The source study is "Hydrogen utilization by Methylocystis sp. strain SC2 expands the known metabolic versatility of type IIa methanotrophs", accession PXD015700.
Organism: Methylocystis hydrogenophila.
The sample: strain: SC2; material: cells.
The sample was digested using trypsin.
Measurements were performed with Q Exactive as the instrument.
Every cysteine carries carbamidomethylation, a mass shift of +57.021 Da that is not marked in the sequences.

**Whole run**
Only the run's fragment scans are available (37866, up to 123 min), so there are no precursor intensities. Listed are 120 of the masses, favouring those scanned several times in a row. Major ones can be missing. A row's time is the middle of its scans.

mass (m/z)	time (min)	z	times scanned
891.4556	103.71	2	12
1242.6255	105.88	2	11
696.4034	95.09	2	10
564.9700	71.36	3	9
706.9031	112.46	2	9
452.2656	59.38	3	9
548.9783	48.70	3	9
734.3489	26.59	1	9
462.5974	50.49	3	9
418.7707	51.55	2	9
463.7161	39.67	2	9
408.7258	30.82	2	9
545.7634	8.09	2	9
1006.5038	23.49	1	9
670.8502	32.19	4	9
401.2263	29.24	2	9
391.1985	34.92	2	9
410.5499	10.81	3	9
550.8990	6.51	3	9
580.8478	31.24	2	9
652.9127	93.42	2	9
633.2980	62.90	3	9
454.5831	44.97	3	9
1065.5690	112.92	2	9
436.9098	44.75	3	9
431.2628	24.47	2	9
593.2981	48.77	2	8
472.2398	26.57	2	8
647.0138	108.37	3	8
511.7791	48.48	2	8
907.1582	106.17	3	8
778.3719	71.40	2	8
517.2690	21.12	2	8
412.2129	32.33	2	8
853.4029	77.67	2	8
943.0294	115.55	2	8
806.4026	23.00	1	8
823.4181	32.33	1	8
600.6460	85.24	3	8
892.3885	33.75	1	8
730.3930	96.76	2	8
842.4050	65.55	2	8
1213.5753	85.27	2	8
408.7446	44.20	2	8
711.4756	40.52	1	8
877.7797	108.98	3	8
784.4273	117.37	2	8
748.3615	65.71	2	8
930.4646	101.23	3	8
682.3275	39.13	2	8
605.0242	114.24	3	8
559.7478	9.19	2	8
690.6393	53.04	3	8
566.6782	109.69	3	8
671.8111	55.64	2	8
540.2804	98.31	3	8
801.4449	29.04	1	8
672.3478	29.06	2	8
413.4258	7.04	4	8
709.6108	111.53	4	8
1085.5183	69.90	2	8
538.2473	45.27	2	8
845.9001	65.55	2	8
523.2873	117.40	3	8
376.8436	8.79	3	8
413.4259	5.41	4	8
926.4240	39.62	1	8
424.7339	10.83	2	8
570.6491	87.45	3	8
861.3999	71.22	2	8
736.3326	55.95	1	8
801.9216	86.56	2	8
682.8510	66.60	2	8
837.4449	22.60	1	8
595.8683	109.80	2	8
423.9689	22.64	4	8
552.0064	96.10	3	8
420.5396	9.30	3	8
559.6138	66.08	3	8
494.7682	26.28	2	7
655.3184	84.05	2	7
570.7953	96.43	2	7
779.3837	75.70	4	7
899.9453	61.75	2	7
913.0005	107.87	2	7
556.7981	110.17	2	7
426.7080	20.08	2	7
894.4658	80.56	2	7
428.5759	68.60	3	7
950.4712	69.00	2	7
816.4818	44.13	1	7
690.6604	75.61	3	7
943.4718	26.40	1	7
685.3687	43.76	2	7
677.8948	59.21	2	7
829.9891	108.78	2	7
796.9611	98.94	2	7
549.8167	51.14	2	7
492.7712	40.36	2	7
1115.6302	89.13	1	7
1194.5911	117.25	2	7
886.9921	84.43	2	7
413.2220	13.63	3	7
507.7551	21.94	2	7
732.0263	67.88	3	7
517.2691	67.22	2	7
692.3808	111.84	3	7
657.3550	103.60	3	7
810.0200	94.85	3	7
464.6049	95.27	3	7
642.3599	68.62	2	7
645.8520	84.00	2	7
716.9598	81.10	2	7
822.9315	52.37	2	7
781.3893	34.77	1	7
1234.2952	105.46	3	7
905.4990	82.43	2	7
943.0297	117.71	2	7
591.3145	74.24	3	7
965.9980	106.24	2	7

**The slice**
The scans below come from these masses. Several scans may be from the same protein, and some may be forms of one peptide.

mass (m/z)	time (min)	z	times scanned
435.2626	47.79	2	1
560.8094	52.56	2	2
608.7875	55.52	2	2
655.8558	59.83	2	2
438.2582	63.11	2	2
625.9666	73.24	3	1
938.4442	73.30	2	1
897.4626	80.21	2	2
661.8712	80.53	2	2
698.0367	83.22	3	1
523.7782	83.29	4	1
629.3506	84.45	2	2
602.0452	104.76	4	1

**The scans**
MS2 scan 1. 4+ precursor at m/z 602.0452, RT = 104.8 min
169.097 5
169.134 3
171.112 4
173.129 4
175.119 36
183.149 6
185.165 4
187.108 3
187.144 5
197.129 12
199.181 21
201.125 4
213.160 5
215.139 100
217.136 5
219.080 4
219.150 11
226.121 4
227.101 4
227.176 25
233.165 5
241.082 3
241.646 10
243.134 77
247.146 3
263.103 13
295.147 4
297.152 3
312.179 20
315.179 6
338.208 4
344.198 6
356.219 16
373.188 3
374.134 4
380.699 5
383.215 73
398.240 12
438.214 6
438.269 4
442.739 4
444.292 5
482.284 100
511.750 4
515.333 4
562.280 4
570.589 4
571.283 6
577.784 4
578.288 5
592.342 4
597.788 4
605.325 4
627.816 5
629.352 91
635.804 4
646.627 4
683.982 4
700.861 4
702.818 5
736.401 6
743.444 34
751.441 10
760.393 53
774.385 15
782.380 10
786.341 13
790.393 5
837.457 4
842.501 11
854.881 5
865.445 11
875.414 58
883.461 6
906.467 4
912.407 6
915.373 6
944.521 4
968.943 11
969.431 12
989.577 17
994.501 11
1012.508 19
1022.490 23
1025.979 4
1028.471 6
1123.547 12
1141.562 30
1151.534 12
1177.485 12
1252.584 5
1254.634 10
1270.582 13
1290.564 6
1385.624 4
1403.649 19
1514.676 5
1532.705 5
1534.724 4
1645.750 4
Ranked matches:
1. IELLLDHGSFEEFDMFVAHR (prob. 0.99)
Protein: Acyl-CoA carboxylase subunit beta (F7D13_14025, A0ABX6EM98, Methylocystis rosea)
Assigned peaks:
171.112	internal-VA
175.119	y1
199.181	internal-LL-CO
215.139	a2
219.150	internal-FV-CO
227.176	internal-LL
241.646	y4++
243.134	b2
247.146	internal-FV
263.103	internal-FD
295.147	y2-NH3
312.179	y2
315.179	y5++
338.208	b3-H2O
356.219	b3
380.699	y6++
383.215	y3
438.214	y7++
482.284	y4
511.750	y8++
597.788	p-NH3++++
627.816	b11++
629.352	y5
683.982	y17+++
760.393	y6
786.341	y13++
854.881	y14++
875.414	y7
912.407	y15++
968.943	y16++
1022.490	y8
1151.534	y9
1254.634	b11
1514.676	y12

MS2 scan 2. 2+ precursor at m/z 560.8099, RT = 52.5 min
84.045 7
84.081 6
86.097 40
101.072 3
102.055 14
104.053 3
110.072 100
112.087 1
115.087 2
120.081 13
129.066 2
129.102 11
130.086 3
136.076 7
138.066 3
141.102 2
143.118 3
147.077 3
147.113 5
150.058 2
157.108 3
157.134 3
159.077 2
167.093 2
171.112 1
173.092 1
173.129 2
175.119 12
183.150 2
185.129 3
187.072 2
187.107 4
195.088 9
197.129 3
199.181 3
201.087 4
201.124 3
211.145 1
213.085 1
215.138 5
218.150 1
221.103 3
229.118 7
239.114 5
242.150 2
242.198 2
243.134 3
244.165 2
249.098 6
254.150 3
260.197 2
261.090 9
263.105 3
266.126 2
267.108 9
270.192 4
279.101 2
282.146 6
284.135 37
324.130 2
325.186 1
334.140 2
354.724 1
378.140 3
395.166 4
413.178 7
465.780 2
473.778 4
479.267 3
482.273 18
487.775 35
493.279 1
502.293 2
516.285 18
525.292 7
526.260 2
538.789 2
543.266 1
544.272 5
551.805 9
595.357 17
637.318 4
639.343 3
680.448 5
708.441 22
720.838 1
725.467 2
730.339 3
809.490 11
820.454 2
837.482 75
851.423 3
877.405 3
Ranked matches:
1. RLPDLIEHGA (prob. 0.99)
Protein: SRPBCC domain-containing protein (F7D13_07960, A0ABX6EHC7, Methylocystis rosea)
Assigned peaks:
84.045	imm(E-H2O)
86.097	imm(L/I)
102.055	imm(E)
110.072	imm(H)
112.087	imm(R-NH3)
129.066	y2-H2O
147.077	y2
167.093	internal-HG-CO
183.150	internal-LP-CO
195.088	internal-HG
201.124	internal-DL-CO
211.145	internal-LP
213.085	internal-PD
215.138	internal-IE-CO
229.118	internal-DL
239.114	internal-EH-CO
242.198	a2
243.134	internal-IE
249.098	internal-EH-H2O
266.126	y3-H2O
267.108	internal-EH
270.192	b2
284.135	y3
324.130	internal-EHG
354.724	b6++
395.166	y4-H2O
413.178	y4
482.273	b4
487.775	b8++
493.279	internal-LIEH
516.285	b9++
526.260	y5
551.805	p-H2O++
595.357	b5
639.343	y6
680.448	a6
708.441	b6
809.490	a7
820.454	b7-NH3
837.482	b7
851.423	y8

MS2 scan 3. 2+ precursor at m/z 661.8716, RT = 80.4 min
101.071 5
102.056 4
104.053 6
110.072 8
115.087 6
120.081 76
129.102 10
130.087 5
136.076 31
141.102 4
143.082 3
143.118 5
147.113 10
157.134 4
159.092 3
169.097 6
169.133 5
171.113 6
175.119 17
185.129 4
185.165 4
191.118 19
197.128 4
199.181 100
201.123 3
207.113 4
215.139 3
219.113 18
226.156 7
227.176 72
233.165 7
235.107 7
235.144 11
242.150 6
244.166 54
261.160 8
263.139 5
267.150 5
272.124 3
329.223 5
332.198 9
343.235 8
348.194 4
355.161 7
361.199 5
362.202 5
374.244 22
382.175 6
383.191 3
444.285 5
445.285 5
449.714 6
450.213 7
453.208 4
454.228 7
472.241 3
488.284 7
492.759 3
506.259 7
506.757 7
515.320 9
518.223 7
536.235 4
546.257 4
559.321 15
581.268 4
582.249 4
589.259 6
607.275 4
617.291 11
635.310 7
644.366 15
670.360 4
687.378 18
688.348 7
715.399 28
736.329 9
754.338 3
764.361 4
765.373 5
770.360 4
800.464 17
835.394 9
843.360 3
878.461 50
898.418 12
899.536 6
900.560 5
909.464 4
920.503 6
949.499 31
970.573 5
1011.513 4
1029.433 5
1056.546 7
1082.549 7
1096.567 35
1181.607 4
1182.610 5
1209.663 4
Ranked matches:
1. LLFAYAEATVPK (prob. 0.99)
Protein: Acyl-CoA carboxylase subunit beta (F7D13_14025, A0ABX6EM98, Methylocystis rosea)
Assigned peaks:
102.056	imm(E)
120.081	imm(F)
129.102	y1-H2O
130.087	y1-NH3
136.076	imm(Y)
147.113	y1
169.133	internal-VP-CO
191.118	internal-FA-CO
197.128	internal-VP
199.181	a2
201.123	internal-TV
207.113	internal-AY-CO
219.113	internal-FA
226.156	y2-H2O
227.176	b2
233.165	internal-LF-CO
235.107	internal-AY
244.166	y2
261.160	internal-LF
272.124	internal-AEA
332.198	internal-LFA
343.235	y3
374.244	b3
382.175	internal-FAY
444.285	y4
445.285	b4
515.320	y5
644.366	y6
715.399	y7
878.461	y8
949.499	y9
1096.567	y10
1209.663	y11

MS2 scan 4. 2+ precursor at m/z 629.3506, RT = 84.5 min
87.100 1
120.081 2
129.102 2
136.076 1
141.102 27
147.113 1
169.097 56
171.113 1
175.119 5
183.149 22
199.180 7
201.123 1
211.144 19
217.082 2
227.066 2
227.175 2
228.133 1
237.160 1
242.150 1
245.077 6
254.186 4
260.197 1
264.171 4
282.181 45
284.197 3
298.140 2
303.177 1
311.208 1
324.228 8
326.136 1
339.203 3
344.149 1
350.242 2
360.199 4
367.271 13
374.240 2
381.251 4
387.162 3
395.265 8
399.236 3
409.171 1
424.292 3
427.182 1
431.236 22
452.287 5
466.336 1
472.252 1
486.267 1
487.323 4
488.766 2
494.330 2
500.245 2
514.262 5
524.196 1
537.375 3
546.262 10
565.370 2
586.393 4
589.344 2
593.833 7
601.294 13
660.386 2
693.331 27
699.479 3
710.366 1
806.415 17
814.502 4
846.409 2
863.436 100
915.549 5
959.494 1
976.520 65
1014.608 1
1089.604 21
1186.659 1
Ranked matches:
1. APIIGIFDAGGAR (prob. 0.50)
2. APIIGLFDAGGAR (prob. 0.50)
Leucine and isoleucine cannot be told apart here.
Protein: Acyl-CoA carboxylase subunit beta (F7D13_14025, A0ABX6EM98, Methylocystis rosea)
Assigned peaks (top candidate):
120.081	imm(F)
141.102	a2
169.097	b2
171.113	internal-IG
175.119	y1
183.149	internal-PI-CO
199.180	internal-II-CO
211.144	internal-PI
227.175	internal-II
254.186	a3
264.171	b3-H2O
282.181	b3
284.197	internal-IIG
303.177	y3
324.228	internal-PII
360.199	y4
367.271	a4
381.251	internal-PIIG
395.265	b4
424.292	a5
431.236	y5
452.287	b5
488.766	y10++
494.330	internal-PIIGI
537.375	a6
546.262	y6
565.370	b6
593.833	y12++
693.331	y7
806.415	y8
846.409	y9-NH3
863.436	y9
959.494	y10-NH3
976.520	y10
1089.604	y11
1186.659	y12
Probably co-isolated: EDVTDIVLNIK, 2+, precursor 629.85. Ions: y1 147.113, b2 245.077, y2 260.197, y3 374.240, y4 487.323, y5 586.393, y6 699.479, y7 814.502, y8 915.549

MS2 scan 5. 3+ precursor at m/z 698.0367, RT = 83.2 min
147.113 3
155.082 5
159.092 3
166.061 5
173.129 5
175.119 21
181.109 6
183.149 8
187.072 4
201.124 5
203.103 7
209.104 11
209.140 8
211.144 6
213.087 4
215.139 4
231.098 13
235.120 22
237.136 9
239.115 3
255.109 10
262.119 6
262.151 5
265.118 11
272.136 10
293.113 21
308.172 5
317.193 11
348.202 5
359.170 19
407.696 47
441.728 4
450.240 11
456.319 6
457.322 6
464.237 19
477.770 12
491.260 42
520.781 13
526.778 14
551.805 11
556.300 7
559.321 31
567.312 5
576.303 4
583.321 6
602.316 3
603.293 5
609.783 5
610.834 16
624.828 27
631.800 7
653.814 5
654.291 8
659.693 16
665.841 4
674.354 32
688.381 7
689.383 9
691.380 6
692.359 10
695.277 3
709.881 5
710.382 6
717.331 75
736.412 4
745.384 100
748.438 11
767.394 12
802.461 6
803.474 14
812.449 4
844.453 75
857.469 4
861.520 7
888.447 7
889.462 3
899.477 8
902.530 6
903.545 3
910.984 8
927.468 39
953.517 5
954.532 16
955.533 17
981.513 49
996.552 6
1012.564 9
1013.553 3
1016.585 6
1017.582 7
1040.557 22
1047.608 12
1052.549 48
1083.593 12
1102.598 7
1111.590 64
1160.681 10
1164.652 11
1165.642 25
Ranked matches:
1. DRPSFNPLIAHVADLEAAR (prob. 0.99)
Protein: Threonylcarbamoyl-AMP synthase (F7D13_01785, A0ABX6EDL3, Methylocystis rosea)
Assigned peaks:
175.119	y1
181.109	internal-AH-CO
183.149	internal-PL-CO
187.072	internal-AD
209.104	internal-AH
209.140	internal-HV-CO
211.144	internal-PL
237.136	internal-HV
255.109	b2-NH3
262.119	internal-FN
272.136	b2
308.172	internal-AHV
317.193	y3
359.170	b6++
407.696	b7++
464.237	b8++
491.260	y9++
520.781	b9++
526.778	y10++
556.300	b10++
559.321	y5
583.321	y11++
603.293	b5
624.828	b11++
659.693	y18+++
674.354	y6
692.359	p-NH3+++
709.881	b13++
710.382	b13++ 13C
717.331	b6
745.384	y7
767.394	b14++
844.453	y8
899.477	a8
910.984	y17++
927.468	b8
981.513	y9
1012.564	a9
1040.557	b9
1052.549	y10
1083.593	a10
1111.590	b10
1165.642	y11

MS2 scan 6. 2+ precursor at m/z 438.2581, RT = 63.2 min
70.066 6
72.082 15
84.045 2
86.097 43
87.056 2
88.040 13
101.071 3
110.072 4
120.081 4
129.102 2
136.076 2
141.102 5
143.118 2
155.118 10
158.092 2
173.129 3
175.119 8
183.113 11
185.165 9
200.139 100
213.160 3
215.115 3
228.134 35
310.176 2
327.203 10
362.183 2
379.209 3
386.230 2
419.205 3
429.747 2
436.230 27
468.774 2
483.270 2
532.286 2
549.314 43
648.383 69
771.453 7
Ranked matches:
1. NIVIGFGR (prob. 0.99)
Protein: Acyl-CoA carboxylase subunit beta (F7D13_14025, A0ABX6EM98, Methylocystis rosea)
Assigned peaks:
72.082	imm(V)
86.097	imm(L/I)
87.056	a1
120.081	imm(F)
158.092	y1-NH3
175.119	y1
185.165	internal-IV-CO
200.139	a2
213.160	internal-IV
215.115	y2-NH3
228.134	b2
310.176	b3-NH3
327.203	b3
362.183	y3-NH3
379.209	y3
419.205	y4-NH3
429.747	p-NH3++
436.230	y4
532.286	y5-NH3
549.314	y5
648.383	y6

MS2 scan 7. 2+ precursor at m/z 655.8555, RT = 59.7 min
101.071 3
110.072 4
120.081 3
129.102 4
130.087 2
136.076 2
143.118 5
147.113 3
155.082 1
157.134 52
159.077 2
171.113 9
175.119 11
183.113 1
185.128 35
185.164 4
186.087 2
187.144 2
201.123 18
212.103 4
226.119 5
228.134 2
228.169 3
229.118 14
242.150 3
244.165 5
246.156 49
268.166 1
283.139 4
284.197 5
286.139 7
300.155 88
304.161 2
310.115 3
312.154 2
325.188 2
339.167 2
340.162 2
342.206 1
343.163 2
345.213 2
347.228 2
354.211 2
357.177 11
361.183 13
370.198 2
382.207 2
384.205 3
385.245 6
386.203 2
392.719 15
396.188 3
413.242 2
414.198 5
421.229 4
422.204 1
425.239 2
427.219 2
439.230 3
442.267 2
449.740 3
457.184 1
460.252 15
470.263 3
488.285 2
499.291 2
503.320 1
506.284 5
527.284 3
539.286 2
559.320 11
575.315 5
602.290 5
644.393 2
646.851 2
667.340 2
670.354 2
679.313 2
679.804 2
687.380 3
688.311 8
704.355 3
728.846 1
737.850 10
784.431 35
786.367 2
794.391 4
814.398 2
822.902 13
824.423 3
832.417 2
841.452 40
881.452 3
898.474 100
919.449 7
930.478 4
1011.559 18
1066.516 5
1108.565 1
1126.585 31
Ranked matches:
1. ALDLGGPQVVDAR (prob. 0.99)
Protein: Sulfurtransferase (EHO51_09280, A0A3G8M4Q8, Methylocystis rosea)
Assigned peaks:
101.071	imm(Q)
143.118	internal-LG-CO
155.082	internal-GP
157.134	a2
171.113	internal-LG
175.119	y1
185.128	b2
201.123	internal-LD-CO
212.103	internal-GGP
226.119	internal-PQ
228.134	internal-QV
229.118	internal-LD
246.156	y2
283.139	internal-GPQ
286.139	internal-DLG
300.155	b3
325.188	internal-PQV
340.162	internal-GGPQ
343.163	internal-DLGG
361.183	y3
382.207	internal-GPQV
384.205	y7-NH3++
385.245	a4
392.719	y7++
413.242	b4
421.229	y8++
442.267	a5
449.740	y9++
460.252	y4
470.263	b5
499.291	a6
506.284	y10++
527.284	b6
539.286	internal-PQVVD
559.320	y5
646.851	p-H2O++
670.354	y6-NH3
687.380	y6
784.431	y7
824.423	y8-NH3
841.452	y8
881.452	y9-NH3
898.474	y9
1011.559	y10
1108.565	y11-H2O
1126.585	y11

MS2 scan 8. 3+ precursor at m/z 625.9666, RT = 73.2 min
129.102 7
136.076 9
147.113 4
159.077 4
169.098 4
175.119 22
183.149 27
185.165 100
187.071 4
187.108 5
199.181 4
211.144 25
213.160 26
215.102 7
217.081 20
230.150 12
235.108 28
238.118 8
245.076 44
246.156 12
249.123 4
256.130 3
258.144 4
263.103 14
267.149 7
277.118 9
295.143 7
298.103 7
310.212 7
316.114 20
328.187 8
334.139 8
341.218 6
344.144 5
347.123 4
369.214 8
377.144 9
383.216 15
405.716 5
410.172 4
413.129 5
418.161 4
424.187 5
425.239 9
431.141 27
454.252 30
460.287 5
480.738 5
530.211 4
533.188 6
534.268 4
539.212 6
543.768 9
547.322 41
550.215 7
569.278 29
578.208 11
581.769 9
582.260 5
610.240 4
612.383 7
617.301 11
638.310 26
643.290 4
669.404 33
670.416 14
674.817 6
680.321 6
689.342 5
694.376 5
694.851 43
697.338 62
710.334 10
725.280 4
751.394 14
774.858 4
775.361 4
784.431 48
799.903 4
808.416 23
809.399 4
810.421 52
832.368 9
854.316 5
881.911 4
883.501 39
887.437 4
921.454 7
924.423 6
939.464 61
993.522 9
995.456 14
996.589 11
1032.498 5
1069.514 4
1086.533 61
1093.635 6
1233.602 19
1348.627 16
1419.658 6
Ranked matches:
1. IVDEADFFEIQDAHAR (prob. 0.99)
Protein: Acyl-CoA carboxylase subunit beta (F7D13_14025, A0ABX6EM98, Methylocystis rosea)
Assigned peaks:
159.077	internal-AD-CO
175.119	y1
185.165	a2
187.071	internal-AD
187.108	internal-VD-CO
213.160	b2
215.102	internal-VD
217.081	internal-DE-CO
235.108	internal-DF-CO
245.076	internal-DE
246.156	y2
249.123	internal-FE-CO
263.103	internal-DF
267.149	internal-FF-CO
277.118	internal-FE
295.143	internal-FF
298.103	internal-DEA-H2O
316.114	internal-DEA
328.187	b3
334.139	internal-ADF
344.144	internal-VDE
383.216	y3
405.716	y7++
410.172	internal-DFF
424.187	internal-FFE
431.141	internal-DEAD
454.252	y4
539.212	internal-DFFE
543.768	y9++
569.278	y5
617.301	y10++
643.290	b6
674.817	y11++
697.338	y6
710.334	y12++
774.858	y13++
775.361	y13++ 13C
810.421	y7
832.368	y14++
881.911	y15++
921.454	y8-H2O
939.464	y8
1069.514	y9-NH3
1086.533	y9
1233.602	y10
1348.627	y11
1419.658	y12

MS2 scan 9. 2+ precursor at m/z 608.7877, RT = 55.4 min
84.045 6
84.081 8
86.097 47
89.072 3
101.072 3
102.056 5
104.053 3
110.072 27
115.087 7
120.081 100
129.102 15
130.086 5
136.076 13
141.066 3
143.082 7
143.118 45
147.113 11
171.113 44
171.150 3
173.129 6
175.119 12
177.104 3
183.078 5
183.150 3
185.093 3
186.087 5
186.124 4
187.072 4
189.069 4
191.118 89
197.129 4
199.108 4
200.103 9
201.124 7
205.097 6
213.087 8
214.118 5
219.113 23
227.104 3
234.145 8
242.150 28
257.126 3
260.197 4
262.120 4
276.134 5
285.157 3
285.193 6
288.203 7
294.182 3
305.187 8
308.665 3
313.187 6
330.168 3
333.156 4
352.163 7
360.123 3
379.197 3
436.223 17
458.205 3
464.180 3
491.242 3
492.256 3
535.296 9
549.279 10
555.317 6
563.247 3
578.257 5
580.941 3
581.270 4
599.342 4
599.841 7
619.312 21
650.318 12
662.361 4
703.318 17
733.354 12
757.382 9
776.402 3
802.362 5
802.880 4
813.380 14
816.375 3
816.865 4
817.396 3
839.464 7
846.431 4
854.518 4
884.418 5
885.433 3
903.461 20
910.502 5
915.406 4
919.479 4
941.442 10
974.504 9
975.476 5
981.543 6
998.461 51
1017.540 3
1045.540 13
Ranked matches:
1. AFGGAYDVMASK (prob. 0.99)
Protein: Acyl-CoA carboxylase subunit beta (F7D13_14025, A0ABX6EM98, Methylocystis rosea)
Assigned peaks:
84.081	imm(K-NH3)
104.053	imm(M)
120.081	imm(F)
129.102	y1-H2O
130.086	y1-NH3
136.076	imm(Y)
147.113	y1
186.087	internal-GGA
191.118	a2
219.113	b2
234.145	y2
262.120	internal-FGG
276.134	b3
333.156	b4
436.223	y4
535.296	y5
650.318	y6
813.380	y7
884.418	y8
941.442	y9
998.461	y10

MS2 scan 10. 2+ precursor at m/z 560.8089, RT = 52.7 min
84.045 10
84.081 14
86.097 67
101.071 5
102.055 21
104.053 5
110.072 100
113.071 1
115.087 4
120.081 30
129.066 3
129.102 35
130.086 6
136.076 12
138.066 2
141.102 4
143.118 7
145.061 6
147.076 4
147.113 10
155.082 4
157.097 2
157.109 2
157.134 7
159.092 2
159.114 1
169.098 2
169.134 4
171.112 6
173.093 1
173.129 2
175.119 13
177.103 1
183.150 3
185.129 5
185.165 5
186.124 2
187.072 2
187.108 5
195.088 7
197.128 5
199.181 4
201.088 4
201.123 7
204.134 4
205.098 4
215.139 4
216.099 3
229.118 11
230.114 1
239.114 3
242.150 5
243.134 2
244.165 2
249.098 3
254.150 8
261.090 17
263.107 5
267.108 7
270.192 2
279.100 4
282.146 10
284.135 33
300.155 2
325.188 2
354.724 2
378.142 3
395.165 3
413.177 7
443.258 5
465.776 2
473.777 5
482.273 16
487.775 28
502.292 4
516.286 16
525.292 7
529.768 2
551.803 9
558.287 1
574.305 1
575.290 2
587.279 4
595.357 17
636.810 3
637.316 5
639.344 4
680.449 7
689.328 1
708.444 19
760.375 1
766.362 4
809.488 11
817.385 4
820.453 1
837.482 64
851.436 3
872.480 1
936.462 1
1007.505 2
The same precursor as scan 2 and at about the same time. The peaks in common include scan 2's b6++, b7, b8++, b9++, y2, y3, y4 and y6.
Ranked matches:
1. RLPDLIEHGA (prob. 0.99)
Protein: SRPBCC domain-containing protein (F7D13_07960, A0ABX6EHC7, Methylocystis rosea)
Assigned peaks:
84.045	imm(E-H2O)
86.097	imm(L/I)
102.055	imm(E)
110.072	imm(H)
129.066	y2-H2O
147.076	y2
195.088	internal-HG
201.123	internal-DL-CO
215.139	internal-IE-CO
229.118	internal-DL
239.114	internal-EH-CO
243.134	internal-IE
249.098	internal-EH-H2O
267.108	internal-EH
270.192	b2
284.135	y3
354.724	b6++
395.165	y4-H2O
413.177	y4
482.273	b4
487.775	b8++
516.286	b9++
551.803	p-H2O++
595.357	b5
639.344	y6
680.449	a6
708.444	b6
809.488	a7
820.453	b7-NH3
837.482	b7

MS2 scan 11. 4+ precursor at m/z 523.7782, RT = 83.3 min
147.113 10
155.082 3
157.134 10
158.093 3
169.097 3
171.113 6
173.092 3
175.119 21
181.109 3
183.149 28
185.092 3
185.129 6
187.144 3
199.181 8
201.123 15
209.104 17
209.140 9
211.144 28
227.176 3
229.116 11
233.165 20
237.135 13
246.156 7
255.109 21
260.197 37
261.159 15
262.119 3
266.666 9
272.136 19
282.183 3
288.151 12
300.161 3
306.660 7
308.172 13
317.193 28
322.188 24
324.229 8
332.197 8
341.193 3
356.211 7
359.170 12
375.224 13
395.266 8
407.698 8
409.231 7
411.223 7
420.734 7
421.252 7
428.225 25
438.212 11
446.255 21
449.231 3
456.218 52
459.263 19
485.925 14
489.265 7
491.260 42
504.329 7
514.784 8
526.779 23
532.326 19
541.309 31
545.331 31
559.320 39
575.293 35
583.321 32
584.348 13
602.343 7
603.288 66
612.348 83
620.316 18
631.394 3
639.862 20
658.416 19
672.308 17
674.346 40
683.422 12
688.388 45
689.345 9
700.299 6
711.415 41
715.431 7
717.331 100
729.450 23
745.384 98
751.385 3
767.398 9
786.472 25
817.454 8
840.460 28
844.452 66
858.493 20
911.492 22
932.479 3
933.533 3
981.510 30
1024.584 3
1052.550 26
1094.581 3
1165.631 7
Same neutral mass as scan 5, at another charge and at about the same time. The peaks in common include that scan's y7, y8, y9, y9++, y10, y10++, y11 and y11++.
Ranked matches:
1. DRPSFNPLIAHVADLEAAR (prob. 0.99)
Protein: Threonylcarbamoyl-AMP synthase (F7D13_01785, A0ABX6EDL3, Methylocystis rosea)
Assigned peaks:
157.134	internal-IA-CO
158.093	y1-NH3
171.113	internal-VA
175.119	y1
181.109	internal-AH-CO
183.149	internal-PL-CO
185.092	internal-PS
185.129	internal-IA
199.181	internal-LI-CO
201.123	internal-DL-CO
209.104	internal-AH
209.140	internal-HV-CO
211.144	internal-PL
227.176	internal-LI
229.116	internal-DL
237.135	internal-HV
246.156	y2
255.109	b2-NH3
262.119	internal-FN
272.136	b2
308.172	internal-AHV
317.193	y3
322.188	internal-IAH
324.229	internal-PLI
341.193	a3
359.170	b6++
395.266	internal-PLIA
407.698	b7++
428.225	y4-H2O
438.212	b4-H2O
456.218	b4
459.263	y13+++
491.260	y9++
526.779	y10++
532.326	internal-PLIAH
541.309	y5-H2O
559.320	y5
575.293	a5
583.321	y11++
603.288	b5
631.394	internal-PLIAHV
639.862	y12++
674.346	y6
688.388	y13++
700.299	b6-NH3
717.331	b6
745.384	y7
767.398	b14++
844.452	y8
981.510	y9
1052.550	y10
1165.631	y11
Probably co-isolated: LFAIILDNK, 2+, precursor 523.82. Ions: y1 147.113, b2 261.159, b3 332.197, y4 489.265, y6 715.431, b7 786.472

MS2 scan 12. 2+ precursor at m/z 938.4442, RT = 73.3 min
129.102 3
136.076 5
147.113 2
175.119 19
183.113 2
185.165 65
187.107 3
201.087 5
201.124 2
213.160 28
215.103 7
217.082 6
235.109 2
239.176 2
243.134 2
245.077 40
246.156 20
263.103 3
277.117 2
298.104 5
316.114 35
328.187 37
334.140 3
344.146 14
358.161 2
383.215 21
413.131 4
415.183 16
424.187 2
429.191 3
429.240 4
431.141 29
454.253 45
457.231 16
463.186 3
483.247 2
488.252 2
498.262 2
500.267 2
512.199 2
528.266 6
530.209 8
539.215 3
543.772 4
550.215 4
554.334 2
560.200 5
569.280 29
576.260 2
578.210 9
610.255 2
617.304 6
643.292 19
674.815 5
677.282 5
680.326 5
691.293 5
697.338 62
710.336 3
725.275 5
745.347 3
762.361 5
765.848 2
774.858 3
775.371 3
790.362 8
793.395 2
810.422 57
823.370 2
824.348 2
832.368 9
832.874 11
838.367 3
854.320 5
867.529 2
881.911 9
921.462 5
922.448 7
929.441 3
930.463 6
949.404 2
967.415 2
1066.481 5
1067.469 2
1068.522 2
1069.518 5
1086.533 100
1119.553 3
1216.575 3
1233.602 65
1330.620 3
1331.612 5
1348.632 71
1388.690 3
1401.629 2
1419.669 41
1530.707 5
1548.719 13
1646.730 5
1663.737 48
Same neutral mass as scan 8, at another charge and at about the same time. Recurring here: that scan's y10++, y11, y11++, y12, y12++, y13++, y14++ and y15++.
Ranked matches:
1. IVDEADFFEIQDAHAR (prob. 0.99)
Protein: Acyl-CoA carboxylase subunit beta (F7D13_14025, A0ABX6EM98, Methylocystis rosea)
Assigned peaks:
175.119	y1
185.165	a2
187.107	internal-VD-CO
201.087	internal-EA
213.160	b2
215.103	internal-VD
217.082	internal-DE-CO
235.109	internal-DF-CO
243.134	internal-EI
245.077	internal-DE
246.156	y2
263.103	internal-DF
277.117	internal-FE
298.104	internal-DEA-H2O
316.114	internal-DEA
328.187	b3
334.140	internal-ADF
344.146	internal-VDE
383.215	y3
415.183	internal-VDEA
424.187	internal-FFE
431.141	internal-DEAD
454.253	y4
457.231	b4
463.186	internal-EADF
528.266	b5
539.215	internal-DFFE
543.772	y9++
569.280	y5
617.304	y10++
643.292	b6
674.815	y11++
697.338	y6
710.336	y12++
765.848	y13-H2O++
774.858	y13++
790.362	b7
793.395	y7-NH3
810.422	y7
823.370	y14-H2O++
832.368	y14++
832.874	y14++ 13C
881.911	y15++
921.462	y8-H2O
929.441	p-H2O++
1066.481	b9
1068.522	y9-H2O
1086.533	y9
1216.575	y10-NH3
1233.602	y10
1330.620	y11-H2O
1331.612	y11-NH3
1348.632	y11
1419.669	y12
1530.707	y13-H2O
1548.719	y13
1663.737	y14

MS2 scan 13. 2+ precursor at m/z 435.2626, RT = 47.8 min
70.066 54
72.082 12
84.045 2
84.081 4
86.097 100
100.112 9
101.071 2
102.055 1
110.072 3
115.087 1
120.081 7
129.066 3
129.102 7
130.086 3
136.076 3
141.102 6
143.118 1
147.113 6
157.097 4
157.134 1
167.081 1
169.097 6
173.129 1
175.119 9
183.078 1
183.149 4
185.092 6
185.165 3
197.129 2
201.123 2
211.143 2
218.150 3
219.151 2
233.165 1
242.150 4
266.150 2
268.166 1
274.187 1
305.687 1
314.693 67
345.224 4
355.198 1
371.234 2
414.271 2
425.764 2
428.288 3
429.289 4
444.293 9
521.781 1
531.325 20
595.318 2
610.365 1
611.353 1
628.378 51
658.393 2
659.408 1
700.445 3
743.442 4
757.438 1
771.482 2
Ranked matches:
1. AGLPSVAVR (prob. 0.99)
Protein: Threonylcarbamoyl-AMP synthase (F7D13_01785, A0ABX6EDL3, Methylocystis rosea)
Assigned peaks:
70.066	imm(P)
72.082	imm(V)
86.097	imm(L/I)
101.071	a2
129.066	b2
157.097	internal-PS-CO
167.081	internal-PS-H2O
175.119	y1
183.149	internal-LP-CO
185.092	internal-PS
211.143	internal-LP
242.150	b3
268.166	internal-GLP
274.187	y2
305.687	y6-H2O++
314.693	y6++
345.224	y3
355.198	internal-GLPS
371.234	y7++
444.293	y4
531.325	y5
610.365	y6-H2O
611.353	y6-NH3
628.378	y6

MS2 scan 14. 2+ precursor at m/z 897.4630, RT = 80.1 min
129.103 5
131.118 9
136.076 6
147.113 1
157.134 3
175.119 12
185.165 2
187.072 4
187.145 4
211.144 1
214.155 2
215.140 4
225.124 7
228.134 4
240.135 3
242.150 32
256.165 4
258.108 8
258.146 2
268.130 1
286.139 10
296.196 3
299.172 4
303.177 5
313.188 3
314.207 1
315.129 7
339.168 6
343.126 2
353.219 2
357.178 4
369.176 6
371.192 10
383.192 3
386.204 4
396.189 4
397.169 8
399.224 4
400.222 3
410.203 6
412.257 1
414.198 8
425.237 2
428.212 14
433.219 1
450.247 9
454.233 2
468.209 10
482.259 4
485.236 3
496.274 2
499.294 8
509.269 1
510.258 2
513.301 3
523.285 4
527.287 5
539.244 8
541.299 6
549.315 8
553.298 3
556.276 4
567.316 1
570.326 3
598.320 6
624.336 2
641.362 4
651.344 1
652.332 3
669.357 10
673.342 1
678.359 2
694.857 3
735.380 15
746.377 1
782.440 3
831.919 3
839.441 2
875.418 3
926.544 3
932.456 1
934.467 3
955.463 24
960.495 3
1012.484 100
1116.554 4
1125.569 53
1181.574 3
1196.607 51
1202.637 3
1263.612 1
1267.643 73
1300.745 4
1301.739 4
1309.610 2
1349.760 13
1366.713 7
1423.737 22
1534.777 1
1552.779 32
Ranked matches:
1. IQEGVAALGGYGEVFQR (prob. 0.99)
Protein: Acyl-CoA carboxylase subunit beta (F7D13_14025, A0ABX6EM98, Methylocystis rosea)
Assigned peaks:
136.076	imm(Y)
175.119	y1
187.072	internal-EG
214.155	a2
225.124	b2-NH3
228.134	internal-GVA
242.150	b2
256.165	internal-AAL
258.108	internal-QE
268.130	internal-EGV-H2O
286.139	internal-EGV
299.172	internal-GVAA
303.177	y2
313.188	internal-AALG
315.129	internal-QEG
357.178	internal-EGVA
371.192	b3
400.222	a4
410.203	b4-H2O
414.198	internal-QEGV
428.212	b4
433.219	y3-NH3
450.247	y3
509.269	b5-H2O
510.258	b5-NH3
527.287	b5
549.315	y4
570.326	a6
598.320	b6
641.362	a7
651.344	b7-H2O
652.332	b7-NH3
669.357	b7
678.359	y5
735.380	y6
782.440	b8
831.919	y16-H2O++
955.463	y8
1012.484	y9
1125.569	y10
1196.607	y11
1267.643	y12
1366.713	y13
1423.737	y14
1534.777	y15-H2O
1552.779	y15

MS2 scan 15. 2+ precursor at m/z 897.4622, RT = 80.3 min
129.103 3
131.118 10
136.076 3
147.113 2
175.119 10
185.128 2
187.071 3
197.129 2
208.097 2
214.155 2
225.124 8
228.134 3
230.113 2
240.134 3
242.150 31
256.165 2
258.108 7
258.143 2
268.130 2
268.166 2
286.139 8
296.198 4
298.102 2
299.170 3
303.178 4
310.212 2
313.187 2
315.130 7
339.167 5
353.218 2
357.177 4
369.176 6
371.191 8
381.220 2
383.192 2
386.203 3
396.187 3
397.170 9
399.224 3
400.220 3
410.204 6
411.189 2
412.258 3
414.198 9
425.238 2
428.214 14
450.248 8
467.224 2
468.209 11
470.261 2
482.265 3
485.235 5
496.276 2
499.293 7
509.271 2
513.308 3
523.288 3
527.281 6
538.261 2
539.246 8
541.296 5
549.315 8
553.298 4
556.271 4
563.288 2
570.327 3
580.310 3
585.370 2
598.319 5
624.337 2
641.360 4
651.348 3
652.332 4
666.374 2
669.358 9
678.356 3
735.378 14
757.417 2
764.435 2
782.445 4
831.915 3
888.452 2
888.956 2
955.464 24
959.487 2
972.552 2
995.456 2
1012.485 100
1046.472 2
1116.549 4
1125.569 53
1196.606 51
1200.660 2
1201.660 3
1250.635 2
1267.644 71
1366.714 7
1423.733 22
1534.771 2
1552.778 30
Same precursor as scan 14 and at about the same time. The peaks in common include that scan's y8, y9, y10, y11, y12, y13, y14 and y15.
Ranked matches:
1. IQEGVAALGGYGEVFQR (prob. 0.99)
Protein: Acyl-CoA carboxylase subunit beta (F7D13_14025, A0ABX6EM98, Methylocystis rosea)
Assigned peaks:
136.076	imm(Y)
175.119	y1
185.128	internal-AL
187.071	internal-EG
214.155	a2
225.124	b2-NH3
228.134	internal-GVA
230.113	internal-QE-CO
242.150	b2
256.165	internal-AAL
258.108	internal-QE
268.130	internal-EGV-H2O
286.139	internal-EGV
299.170	internal-GVAA
303.178	y2
313.187	internal-AALG
315.130	internal-QEG
357.177	internal-EGVA
371.191	b3
400.220	a4
410.204	b4-H2O
411.189	b4-NH3
414.198	internal-QEGV
428.214	b4
450.248	y3
509.271	b5-H2O
527.281	b5
549.315	y4
563.288	y10++
570.327	a6
580.310	b6-H2O
598.319	b6
641.360	a7
651.348	b7-H2O
652.332	b7-NH3
669.358	b7
678.356	y5
735.378	y6
764.435	b8-H2O
782.445	b8
831.915	y16-H2O++
888.452	p-H2O++
888.956	p-NH3++
955.464	y8
995.456	y9-NH3
1012.485	y9
1125.569	y10
1196.606	y11
1267.644	y12
1366.714	y13
1423.733	y14
1534.771	y15-H2O
1552.778	y15

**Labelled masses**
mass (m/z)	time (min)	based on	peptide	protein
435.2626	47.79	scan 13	AGLPSVAVR	Threonylcarbamoyl-AMP synthase (A0ABX6EDL3)
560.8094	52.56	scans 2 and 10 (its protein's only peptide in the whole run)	RLPDLIEHGA	SRPBCC domain-containing protein (A0ABX6EHC7) (rests on one peptide)
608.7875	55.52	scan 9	AFGGAYDVMASK	Acyl-CoA carboxylase subunit beta (A0ABX6EM98)
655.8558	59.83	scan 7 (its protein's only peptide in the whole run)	ALDLGGPQVVDAR	Sulfurtransferase (A0A3G8M4Q8) (rests on one peptide)
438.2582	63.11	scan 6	NIVIGFGR	Acyl-CoA carboxylase subunit beta (A0ABX6EM98)
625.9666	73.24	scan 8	IVDEADFFEIQDAHAR	Acyl-CoA carboxylase subunit beta (A0ABX6EM98)
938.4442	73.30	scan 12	IVDEADFFEIQDAHAR	Acyl-CoA carboxylase subunit beta (A0ABX6EM98)
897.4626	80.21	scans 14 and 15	IQEGVAALGGYGEVFQR	Acyl-CoA carboxylase subunit beta (A0ABX6EM98)
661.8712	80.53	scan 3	LLFAYAEATVPK	Acyl-CoA carboxylase subunit beta (A0ABX6EM98)
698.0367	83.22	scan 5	DRPSFNPLIAHVADLEAAR	Threonylcarbamoyl-AMP synthase (A0ABX6EDL3)
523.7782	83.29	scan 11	DRPSFNPLIAHVADLEAAR	Threonylcarbamoyl-AMP synthase (A0ABX6EDL3)
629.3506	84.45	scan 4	APIIGIFDAGGAR (I or L uncertain)	Acyl-CoA carboxylase subunit beta (A0ABX6EM98)
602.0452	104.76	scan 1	IELLLDHGSFEEFDMFVAHR	Acyl-CoA carboxylase subunit beta (A0ABX6EM98)

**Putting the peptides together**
- Scans 1, 3, 4, 6, 8, 9, 12, 14 and 15: 7 peptides of Acyl-CoA carboxylase subunit beta (F7D13_14025, A0ABX6EM98, Methylocystis rosea). These scans cover residues 39-58, 121-150, 291-314, 383-394 and 402-413 of its 511 residues.
- Scans 5, 11 and 13: 2 peptides of Threonylcarbamoyl-AMP synthase (F7D13_01785, A0ABX6EDL3, Methylocystis rosea). These scans cover residues 53-71 and 110-118 of its 321 residues.